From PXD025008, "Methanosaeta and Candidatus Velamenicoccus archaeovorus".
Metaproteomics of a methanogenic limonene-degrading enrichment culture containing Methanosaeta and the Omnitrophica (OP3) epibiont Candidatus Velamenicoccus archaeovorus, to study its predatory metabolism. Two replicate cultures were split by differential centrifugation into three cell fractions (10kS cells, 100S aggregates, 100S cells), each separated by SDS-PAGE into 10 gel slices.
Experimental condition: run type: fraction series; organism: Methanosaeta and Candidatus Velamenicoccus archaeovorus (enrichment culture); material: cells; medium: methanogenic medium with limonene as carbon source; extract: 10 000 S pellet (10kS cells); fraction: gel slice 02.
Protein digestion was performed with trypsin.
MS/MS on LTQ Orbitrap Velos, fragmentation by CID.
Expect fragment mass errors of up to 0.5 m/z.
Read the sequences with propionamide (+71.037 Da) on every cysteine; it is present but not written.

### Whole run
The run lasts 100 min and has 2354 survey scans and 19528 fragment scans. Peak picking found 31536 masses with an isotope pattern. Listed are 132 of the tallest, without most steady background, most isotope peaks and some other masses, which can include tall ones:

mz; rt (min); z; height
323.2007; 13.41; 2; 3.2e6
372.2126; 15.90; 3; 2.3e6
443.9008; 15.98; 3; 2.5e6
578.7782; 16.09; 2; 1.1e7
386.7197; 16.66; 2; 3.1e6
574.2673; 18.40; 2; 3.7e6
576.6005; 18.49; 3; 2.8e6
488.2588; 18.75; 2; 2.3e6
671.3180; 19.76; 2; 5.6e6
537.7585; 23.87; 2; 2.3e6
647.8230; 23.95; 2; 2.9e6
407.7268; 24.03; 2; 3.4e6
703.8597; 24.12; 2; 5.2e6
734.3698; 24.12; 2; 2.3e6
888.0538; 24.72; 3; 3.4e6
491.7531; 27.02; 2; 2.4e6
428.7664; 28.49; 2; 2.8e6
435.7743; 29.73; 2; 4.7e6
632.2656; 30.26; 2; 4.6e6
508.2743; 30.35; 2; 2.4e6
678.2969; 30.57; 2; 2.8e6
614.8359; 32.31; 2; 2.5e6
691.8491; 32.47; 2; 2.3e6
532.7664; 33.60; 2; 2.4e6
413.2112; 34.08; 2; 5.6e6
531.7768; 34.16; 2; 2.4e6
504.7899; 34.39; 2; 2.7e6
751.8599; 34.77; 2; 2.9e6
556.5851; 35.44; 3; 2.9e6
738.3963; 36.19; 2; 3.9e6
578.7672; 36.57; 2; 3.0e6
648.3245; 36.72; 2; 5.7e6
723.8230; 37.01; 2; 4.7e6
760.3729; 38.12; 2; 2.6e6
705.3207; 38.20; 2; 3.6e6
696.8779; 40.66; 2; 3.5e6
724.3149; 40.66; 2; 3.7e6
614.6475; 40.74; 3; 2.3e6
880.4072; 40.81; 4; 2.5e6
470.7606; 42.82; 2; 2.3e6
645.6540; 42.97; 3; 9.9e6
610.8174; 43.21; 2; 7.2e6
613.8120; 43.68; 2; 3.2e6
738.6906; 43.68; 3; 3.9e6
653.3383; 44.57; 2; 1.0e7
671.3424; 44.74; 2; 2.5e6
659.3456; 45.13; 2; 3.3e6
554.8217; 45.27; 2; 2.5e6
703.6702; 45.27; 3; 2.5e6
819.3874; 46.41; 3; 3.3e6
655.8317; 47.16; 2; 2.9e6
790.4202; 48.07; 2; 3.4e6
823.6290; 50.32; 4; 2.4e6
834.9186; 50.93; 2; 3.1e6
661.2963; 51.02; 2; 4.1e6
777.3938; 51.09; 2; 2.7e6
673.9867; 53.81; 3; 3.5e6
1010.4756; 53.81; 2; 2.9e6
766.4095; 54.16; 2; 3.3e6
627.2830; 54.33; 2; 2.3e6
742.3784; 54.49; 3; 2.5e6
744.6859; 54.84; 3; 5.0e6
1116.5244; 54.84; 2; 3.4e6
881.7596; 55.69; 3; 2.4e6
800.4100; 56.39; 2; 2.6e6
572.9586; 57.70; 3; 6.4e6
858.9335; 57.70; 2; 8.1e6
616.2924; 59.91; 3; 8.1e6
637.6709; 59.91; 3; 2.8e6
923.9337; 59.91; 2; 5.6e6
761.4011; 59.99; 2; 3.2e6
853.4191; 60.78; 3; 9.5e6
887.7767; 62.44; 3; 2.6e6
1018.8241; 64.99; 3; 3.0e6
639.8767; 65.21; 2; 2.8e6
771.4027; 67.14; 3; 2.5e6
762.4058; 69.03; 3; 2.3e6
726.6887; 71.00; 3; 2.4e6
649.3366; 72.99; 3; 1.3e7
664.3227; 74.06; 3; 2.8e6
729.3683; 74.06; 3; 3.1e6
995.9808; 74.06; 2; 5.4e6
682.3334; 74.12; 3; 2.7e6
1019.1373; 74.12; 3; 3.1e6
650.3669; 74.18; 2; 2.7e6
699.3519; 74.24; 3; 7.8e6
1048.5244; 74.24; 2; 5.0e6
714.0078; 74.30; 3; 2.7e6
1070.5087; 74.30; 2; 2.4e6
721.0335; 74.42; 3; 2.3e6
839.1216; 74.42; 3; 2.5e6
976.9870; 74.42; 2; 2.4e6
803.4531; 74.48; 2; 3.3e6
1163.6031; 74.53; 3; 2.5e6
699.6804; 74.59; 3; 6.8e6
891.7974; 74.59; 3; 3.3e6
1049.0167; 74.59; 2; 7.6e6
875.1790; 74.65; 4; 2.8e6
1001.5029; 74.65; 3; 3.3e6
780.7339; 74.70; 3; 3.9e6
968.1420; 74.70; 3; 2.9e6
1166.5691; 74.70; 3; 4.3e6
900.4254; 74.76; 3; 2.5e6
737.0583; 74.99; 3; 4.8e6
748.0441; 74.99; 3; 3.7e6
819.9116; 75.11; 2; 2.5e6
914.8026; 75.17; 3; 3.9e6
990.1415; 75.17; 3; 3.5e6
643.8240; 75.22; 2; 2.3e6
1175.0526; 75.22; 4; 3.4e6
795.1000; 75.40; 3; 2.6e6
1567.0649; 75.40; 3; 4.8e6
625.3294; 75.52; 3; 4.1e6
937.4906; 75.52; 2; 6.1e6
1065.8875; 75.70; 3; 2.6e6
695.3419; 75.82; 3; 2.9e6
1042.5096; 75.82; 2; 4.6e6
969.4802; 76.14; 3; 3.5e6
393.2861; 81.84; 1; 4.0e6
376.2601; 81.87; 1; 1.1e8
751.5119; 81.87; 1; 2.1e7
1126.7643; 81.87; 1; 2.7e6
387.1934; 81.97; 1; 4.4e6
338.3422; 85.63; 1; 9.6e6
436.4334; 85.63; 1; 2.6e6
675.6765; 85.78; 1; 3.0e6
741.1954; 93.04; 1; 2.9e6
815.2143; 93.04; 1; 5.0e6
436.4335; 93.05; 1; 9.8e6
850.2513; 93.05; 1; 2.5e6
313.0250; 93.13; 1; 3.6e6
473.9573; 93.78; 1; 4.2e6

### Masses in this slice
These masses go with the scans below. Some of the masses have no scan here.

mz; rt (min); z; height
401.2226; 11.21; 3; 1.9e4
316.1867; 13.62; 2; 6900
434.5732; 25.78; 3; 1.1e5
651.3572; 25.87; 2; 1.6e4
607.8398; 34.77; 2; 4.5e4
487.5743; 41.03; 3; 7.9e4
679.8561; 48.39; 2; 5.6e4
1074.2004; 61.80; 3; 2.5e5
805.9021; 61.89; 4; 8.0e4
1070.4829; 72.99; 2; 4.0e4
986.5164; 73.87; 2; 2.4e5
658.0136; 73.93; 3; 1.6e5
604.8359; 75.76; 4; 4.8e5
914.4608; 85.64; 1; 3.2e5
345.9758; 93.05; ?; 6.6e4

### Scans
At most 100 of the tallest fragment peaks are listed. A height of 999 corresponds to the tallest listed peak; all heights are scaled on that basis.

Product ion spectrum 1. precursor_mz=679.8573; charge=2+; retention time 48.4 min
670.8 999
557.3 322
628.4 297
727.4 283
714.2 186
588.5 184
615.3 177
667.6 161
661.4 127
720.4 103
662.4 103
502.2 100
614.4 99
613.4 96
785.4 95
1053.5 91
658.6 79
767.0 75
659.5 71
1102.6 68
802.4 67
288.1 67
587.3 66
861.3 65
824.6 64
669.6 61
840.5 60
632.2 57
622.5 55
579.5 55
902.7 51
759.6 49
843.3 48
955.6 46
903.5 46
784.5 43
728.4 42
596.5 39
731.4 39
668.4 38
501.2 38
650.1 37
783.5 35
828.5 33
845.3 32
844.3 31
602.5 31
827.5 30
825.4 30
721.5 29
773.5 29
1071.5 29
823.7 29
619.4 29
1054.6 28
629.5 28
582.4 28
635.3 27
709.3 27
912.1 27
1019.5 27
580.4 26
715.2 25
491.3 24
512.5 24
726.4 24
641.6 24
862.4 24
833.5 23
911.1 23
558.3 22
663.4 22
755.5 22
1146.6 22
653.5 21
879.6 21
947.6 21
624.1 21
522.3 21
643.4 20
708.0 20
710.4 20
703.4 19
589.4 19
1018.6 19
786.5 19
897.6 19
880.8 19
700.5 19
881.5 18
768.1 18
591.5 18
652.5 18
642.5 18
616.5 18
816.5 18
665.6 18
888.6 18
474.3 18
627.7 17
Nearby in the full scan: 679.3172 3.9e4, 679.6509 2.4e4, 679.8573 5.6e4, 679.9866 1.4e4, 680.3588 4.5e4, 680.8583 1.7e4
Proposed sequence: QQFDIVAPGDIR
Conf.: 0.99
Peaks accounted for:
288.1  y2
491.3  a4
501.2  b4-H2O
502.2  b4-NH3
557.3  y5
558.3  y5+i
614.4  b5-H2O
615.3  b5-NH3
616.5  b5-NH3+i
628.4  y6
629.5  y6+i
632.2  b5
670.8  p-H2O²⁺
727.4  y7
728.4  y7+i
731.4  b6
784.5  b7-H2O
785.4  b7-NH3
786.5  b7-NH3+i
802.4  b7
840.5  y8
955.6  y9
1053.5  b10-H2O
1071.5  b10
1102.6  y10

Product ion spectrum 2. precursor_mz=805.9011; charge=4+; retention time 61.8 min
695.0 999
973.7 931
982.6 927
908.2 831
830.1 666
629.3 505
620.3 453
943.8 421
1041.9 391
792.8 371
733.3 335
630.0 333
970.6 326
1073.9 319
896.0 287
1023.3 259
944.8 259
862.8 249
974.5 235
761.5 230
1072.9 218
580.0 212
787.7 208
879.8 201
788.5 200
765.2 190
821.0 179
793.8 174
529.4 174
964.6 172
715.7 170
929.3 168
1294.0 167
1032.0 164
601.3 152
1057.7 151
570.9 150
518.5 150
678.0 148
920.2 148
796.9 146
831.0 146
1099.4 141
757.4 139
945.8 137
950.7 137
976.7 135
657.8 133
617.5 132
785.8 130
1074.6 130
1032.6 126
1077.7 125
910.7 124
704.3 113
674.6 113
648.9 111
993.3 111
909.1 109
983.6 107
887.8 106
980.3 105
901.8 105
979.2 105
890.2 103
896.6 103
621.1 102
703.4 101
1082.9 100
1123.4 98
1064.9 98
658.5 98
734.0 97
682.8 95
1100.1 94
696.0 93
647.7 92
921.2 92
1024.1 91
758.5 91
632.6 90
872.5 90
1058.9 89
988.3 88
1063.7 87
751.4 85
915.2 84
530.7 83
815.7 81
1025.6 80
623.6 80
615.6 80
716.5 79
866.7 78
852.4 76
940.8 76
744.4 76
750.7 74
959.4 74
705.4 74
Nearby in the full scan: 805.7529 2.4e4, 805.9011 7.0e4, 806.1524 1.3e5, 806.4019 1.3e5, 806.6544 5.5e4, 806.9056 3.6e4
Proposed sequence: VTRPNGGDLFTVGDAENITWTNTGSVGNSLK
Conf.: 0.99
Peaks accounted for:
518.5  y5
529.4  b10²⁺
580.0  b11²⁺
617.5  y6
629.3  b12²⁺
704.3  y7
744.4  y8-NH3
750.7  b15²⁺
761.5  y8
815.7  b16²⁺
872.5  b17²⁺
896.6  y17²⁺
959.4  y10-NH3
970.6  b19-H2O²⁺
976.7  y10
982.6  y19²⁺
1032.0  y20²⁺
1057.7  b10
1058.9  b10+i
1077.7  y11

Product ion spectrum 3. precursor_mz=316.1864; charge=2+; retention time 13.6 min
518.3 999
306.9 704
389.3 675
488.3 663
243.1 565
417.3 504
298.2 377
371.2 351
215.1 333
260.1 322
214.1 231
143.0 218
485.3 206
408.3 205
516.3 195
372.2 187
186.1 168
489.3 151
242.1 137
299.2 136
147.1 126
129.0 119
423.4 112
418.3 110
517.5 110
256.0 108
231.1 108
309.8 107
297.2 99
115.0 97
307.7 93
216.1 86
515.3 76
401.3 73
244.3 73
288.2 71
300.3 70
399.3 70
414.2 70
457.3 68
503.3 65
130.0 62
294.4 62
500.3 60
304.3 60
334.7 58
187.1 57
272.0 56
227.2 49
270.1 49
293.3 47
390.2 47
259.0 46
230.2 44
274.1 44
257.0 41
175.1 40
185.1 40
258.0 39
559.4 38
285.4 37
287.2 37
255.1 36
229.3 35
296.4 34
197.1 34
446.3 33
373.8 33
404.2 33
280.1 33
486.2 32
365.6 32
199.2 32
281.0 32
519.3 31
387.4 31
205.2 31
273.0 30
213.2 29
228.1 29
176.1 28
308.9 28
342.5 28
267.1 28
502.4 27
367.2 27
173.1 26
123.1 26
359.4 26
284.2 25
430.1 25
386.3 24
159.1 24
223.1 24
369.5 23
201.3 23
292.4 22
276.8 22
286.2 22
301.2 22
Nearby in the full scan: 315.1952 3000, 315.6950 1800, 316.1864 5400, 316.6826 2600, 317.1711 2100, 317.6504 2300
Proposed sequence: unknown

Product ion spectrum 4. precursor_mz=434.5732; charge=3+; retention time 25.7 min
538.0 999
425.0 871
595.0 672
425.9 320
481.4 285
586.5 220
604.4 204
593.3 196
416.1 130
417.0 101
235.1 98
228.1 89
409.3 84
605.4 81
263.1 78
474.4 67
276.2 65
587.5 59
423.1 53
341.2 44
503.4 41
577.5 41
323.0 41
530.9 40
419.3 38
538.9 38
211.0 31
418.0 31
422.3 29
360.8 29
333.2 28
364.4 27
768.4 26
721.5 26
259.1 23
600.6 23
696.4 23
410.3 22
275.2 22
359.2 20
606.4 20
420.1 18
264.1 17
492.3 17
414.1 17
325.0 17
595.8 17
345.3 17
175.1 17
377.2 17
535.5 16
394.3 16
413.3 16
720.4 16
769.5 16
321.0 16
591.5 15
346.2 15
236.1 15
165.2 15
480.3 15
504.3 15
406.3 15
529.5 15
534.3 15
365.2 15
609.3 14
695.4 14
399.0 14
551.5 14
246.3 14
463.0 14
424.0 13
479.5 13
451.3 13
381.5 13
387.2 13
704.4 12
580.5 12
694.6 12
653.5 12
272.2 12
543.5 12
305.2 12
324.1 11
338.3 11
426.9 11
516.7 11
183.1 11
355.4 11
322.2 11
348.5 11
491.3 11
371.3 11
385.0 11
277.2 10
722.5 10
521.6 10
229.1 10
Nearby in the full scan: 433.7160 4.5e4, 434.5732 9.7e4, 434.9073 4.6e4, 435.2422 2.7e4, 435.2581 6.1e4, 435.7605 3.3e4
Proposed sequence: INLLQNDSEKK
Conf.: 0.99
Peaks accounted for:
228.1  b2
275.2  y2
341.2  b3
360.8  y6²⁺
416.1  y7-H2O²⁺ or y7-NH3²⁺
425.0  y7²⁺
481.4  y8²⁺
538.0  y9²⁺
595.0  y10²⁺
696.4  b6

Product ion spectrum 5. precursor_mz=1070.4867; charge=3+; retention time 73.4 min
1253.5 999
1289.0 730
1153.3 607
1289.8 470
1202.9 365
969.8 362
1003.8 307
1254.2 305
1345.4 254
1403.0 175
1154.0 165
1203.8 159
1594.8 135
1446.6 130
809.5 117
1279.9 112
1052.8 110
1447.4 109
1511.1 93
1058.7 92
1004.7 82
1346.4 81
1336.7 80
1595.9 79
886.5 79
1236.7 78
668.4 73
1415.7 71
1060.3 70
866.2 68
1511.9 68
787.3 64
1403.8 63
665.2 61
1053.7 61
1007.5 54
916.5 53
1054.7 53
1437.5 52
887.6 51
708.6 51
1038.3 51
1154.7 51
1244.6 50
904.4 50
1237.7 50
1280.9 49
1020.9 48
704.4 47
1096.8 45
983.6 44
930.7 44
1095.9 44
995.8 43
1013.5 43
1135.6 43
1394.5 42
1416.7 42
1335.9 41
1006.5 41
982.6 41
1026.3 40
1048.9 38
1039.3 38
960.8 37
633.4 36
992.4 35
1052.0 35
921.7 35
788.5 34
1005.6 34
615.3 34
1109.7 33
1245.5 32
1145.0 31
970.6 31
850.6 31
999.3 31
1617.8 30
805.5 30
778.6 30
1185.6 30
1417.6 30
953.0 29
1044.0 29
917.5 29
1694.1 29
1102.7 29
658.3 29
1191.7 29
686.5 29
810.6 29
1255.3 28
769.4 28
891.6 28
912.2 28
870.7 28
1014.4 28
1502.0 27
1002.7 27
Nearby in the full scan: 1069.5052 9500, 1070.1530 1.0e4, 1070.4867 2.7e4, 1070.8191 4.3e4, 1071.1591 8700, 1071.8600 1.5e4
Proposed sequence: STESDLATVDAIFQ[Deamidated]ISDSPESVEEGEMHGK
Conf.: 0.85
Not ruled out: another sequence or form 0.15
Peaks accounted for:
633.4  b6
658.3  y6
704.4  b7
805.5  b8
809.5  y15²⁺
904.4  b9
1003.8  y18²⁺
1153.3  y21²⁺
1185.6  b12-H2O
1202.9  y22²⁺
1253.5  y23²⁺
1289.0  y24²⁺
1336.7  y25-H2O²⁺
1345.4  y25²⁺
1403.0  y26²⁺
1415.7  y13
1416.7  y13+i
1446.6  y27²⁺
1511.1  y28²⁺
1617.8  y15

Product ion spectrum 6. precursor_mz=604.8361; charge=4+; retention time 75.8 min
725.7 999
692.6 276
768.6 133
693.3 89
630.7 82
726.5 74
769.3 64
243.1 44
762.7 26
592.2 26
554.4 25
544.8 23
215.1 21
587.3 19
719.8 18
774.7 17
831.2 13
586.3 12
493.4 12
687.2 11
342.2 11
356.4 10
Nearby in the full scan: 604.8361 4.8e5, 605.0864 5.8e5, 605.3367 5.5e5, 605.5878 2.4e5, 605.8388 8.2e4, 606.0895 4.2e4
Proposed sequence: IEVWDILDEVIKDHPVLLNR
Conf.: 0.90
Peaks accounted for:
215.1  a2
243.1  b2
342.2  b3
554.4  y14³⁺
592.2  y15³⁺
630.7  y16³⁺
692.6  y17³⁺
693.3  y6-H2O
725.7  y18³⁺
768.6  y19³⁺

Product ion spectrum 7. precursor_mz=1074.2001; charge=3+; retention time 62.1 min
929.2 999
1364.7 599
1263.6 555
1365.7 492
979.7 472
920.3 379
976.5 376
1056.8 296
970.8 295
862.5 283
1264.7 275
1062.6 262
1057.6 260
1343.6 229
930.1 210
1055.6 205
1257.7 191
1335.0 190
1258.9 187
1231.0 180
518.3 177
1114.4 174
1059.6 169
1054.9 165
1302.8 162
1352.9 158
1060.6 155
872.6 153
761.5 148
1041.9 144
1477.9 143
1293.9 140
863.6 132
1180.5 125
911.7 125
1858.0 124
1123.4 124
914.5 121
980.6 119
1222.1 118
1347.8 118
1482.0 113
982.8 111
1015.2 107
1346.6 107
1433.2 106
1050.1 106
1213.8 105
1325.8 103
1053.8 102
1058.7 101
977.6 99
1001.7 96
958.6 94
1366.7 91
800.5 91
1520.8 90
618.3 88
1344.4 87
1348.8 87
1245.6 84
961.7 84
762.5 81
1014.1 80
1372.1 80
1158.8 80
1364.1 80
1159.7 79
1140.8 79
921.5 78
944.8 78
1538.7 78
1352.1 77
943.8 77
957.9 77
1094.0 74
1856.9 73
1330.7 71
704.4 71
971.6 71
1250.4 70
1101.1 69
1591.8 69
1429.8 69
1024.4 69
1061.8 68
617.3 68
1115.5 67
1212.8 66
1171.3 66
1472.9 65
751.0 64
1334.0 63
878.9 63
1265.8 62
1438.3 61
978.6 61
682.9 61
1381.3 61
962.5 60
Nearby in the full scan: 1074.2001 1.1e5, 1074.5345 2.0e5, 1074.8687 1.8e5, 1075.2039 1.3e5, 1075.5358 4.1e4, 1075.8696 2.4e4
Same neutral mass as scan 2, at another charge and at about the same time. Recurring here: that scan's b15²⁺, b17²⁺, y5, y6, y7, y8, y10 and y19²⁺.
Proposed sequence: VTRPNGGDLFTVGDAENITWTNTGSVGNSLK
Conf.: 0.99
Peaks accounted for:
518.3  y5
617.3  y6
682.9  y13²⁺
704.4  y7
751.0  b15²⁺
761.5  y8
762.5  y8+i
862.5  y9
863.6  y9+i
872.6  b17²⁺
920.3  b18-H2O²⁺
929.2  b18²⁺
976.5  y10
977.6  y10+i
979.7  b19²⁺
982.8  y19²⁺
1059.6  y11-H2O
1123.4  b21²⁺
1158.8  b11
1171.3  b22-H2O²⁺
1212.8  y23²⁺
1257.7  b12
1258.9  b12+i
1263.6  y12
1264.7  y12+i
1293.9  b25-H2O²⁺
1302.8  b25²⁺
1352.1  b26²⁺
1364.7  y13
1365.7  y13+i
1429.8  b14
1477.9  y14
1591.8  y15
1856.9  b18

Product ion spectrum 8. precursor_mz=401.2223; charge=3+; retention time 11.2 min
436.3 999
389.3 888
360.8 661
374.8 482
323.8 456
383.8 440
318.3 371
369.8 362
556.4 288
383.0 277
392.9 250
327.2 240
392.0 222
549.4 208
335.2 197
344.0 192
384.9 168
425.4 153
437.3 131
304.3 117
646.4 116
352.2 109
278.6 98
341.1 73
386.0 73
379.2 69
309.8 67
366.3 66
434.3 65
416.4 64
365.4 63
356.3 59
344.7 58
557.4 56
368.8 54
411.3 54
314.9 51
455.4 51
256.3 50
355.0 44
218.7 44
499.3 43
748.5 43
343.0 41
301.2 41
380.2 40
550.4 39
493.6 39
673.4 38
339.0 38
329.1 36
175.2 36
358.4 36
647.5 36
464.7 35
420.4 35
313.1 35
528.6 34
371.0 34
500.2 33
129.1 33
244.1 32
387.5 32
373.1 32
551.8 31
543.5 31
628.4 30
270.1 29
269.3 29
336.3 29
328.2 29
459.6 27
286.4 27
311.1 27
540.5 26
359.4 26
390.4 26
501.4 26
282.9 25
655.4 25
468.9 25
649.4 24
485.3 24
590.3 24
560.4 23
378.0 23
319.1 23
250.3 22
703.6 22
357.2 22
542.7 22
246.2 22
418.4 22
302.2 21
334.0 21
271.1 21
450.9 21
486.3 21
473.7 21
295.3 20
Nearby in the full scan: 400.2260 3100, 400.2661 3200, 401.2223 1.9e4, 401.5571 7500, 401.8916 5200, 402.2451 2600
Proposed sequence: VRQDGPITSTK
Conf.: 0.99
Peaks accounted for:
256.3  b2
278.6  b5²⁺
318.3  b6-H2O²⁺ or y3-NH3
323.8  y6²⁺
327.2  b6²⁺
335.2  y3
352.2  y7²⁺
374.8  b7-H2O²⁺
383.8  b7²⁺
425.4  b8-H2O²⁺
436.3  y4
437.3  y4+i
499.3  b4
549.4  y5
550.4  y5+i
556.4  b5
557.4  b5+i
646.4  y6
647.5  y6+i

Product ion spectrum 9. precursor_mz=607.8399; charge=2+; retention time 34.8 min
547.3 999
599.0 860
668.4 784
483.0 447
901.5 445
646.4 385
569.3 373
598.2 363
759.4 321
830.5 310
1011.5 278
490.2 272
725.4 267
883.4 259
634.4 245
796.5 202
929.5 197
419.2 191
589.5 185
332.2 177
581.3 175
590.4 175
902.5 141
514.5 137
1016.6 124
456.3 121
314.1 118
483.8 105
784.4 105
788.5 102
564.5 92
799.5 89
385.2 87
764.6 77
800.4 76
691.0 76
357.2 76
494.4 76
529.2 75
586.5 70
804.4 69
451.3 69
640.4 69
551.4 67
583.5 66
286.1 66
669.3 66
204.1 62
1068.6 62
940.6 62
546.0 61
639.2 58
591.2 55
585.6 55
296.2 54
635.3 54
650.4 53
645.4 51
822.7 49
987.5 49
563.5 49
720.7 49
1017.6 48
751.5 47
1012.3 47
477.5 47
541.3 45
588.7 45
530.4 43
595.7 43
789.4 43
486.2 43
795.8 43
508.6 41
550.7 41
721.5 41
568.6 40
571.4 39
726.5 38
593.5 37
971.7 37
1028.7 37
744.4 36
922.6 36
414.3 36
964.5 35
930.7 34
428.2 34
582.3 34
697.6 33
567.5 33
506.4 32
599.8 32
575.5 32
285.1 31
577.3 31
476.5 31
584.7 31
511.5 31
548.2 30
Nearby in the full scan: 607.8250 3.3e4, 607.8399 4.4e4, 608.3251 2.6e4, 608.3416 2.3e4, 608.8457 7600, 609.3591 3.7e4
Proposed sequence: GEVVALVGASGAGK
Conf.: 0.99
Peaks accounted for:
204.1  y2
286.1  b3
314.1  y4-H2O
332.2  y4
357.2  a4
385.2  b4
419.2  y5
428.2  a5
456.3  b5
490.2  y6
541.3  a6
547.3  y7
548.2  y7+i
551.4  b6-H2O
569.3  b6
599.0  p-H2O²⁺
646.4  y8
650.4  b7-H2O
668.4  b7
669.3  b7+i
725.4  b8
726.5  b8+i
759.4  y9
796.5  b9
830.5  y10
883.4  b10
922.6  b11-H2O
929.5  y11
930.7  y11+i
940.6  b11
1011.5  b12
1012.3  b12+i
1028.7  y12
1068.6  b13

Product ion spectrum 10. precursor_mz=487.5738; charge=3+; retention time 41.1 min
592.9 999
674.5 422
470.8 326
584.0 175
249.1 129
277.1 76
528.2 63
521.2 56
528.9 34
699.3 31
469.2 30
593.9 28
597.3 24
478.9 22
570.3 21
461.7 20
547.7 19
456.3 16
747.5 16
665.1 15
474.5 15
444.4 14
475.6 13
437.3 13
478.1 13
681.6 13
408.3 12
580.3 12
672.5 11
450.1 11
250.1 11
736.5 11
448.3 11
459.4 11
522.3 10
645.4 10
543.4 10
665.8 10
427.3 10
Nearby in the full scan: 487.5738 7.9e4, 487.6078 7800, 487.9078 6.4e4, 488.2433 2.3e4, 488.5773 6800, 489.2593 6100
Proposed sequence: LYEDLKETYMR
Conf.: 0.99
Peaks accounted for:
249.1  a2
469.2  y3
470.8  y7²⁺
521.2  b4
522.3  b4+i
528.2  y8²⁺
570.3  y4
584.0  y9-H2O²⁺
592.9  y9²⁺
674.5  y10²⁺
699.3  y5

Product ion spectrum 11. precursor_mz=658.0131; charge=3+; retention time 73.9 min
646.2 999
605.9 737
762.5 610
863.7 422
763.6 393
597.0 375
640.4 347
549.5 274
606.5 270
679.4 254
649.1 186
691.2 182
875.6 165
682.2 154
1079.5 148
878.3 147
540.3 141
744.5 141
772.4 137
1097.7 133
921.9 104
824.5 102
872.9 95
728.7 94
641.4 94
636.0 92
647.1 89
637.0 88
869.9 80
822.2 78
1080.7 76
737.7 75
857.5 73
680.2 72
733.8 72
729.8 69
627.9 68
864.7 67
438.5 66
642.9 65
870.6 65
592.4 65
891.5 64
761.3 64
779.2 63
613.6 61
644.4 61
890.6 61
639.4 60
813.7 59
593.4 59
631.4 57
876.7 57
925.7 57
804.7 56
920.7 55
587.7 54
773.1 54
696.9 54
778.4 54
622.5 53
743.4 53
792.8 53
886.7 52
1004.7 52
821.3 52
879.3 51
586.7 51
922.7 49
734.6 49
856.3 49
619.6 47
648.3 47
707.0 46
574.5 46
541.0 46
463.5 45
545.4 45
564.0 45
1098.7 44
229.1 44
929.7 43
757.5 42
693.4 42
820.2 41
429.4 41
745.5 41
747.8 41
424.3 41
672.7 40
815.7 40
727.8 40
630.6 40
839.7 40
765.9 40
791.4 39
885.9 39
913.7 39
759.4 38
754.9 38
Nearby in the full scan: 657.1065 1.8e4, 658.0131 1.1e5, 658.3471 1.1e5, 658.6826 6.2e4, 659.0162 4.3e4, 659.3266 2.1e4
Proposed sequence: IDSLYGIIN[Deamidated]GTSNYLLSK
Conf.: 0.98
Peaks accounted for:
429.4  b4
540.3  y10-H2O²⁺
549.5  y10²⁺
592.4  b5
597.0  y11-H2O²⁺
605.9  y11²⁺
631.4  b6-H2O
682.2  y13-H2O²⁺
691.2  y13²⁺
744.5  b7-H2O
745.5  b7-H2O+i
762.5  b7
763.6  b7+i
772.4  y14²⁺
824.5  y7
863.7  y16-H2O²⁺
872.9  y16²⁺
875.6  b8
876.7  b8+i
925.7  y8
1097.7  y10
1098.7  y10+i

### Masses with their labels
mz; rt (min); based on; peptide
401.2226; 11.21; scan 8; VRQDGPITSTK
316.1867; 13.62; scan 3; unlabelled
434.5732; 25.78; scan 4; INLLQNDSEKK
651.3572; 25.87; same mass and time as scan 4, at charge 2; INLLQNDSEKK
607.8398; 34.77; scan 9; GEVVALVGASGAGK
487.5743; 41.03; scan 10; LYEDLKETYMR
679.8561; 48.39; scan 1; QQFDIVAPGDIR
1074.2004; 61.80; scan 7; VTRPNGGDLFTVGDAENITWTNTGSVGNSLK
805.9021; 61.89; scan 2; VTRPNGGDLFTVGDAENITWTNTGSVGNSLK
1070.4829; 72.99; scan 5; STESDLATVDAIFQ[Deamidated]ISDSPESVEEGEMHGK
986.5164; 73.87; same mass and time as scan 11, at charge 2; IDSLYGIIN[Deamidated]GTSNYLLSK
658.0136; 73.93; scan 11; IDSLYGIIN[Deamidated]GTSNYLLSK
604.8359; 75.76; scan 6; IEVWDILDEVIKDHPVLLNR
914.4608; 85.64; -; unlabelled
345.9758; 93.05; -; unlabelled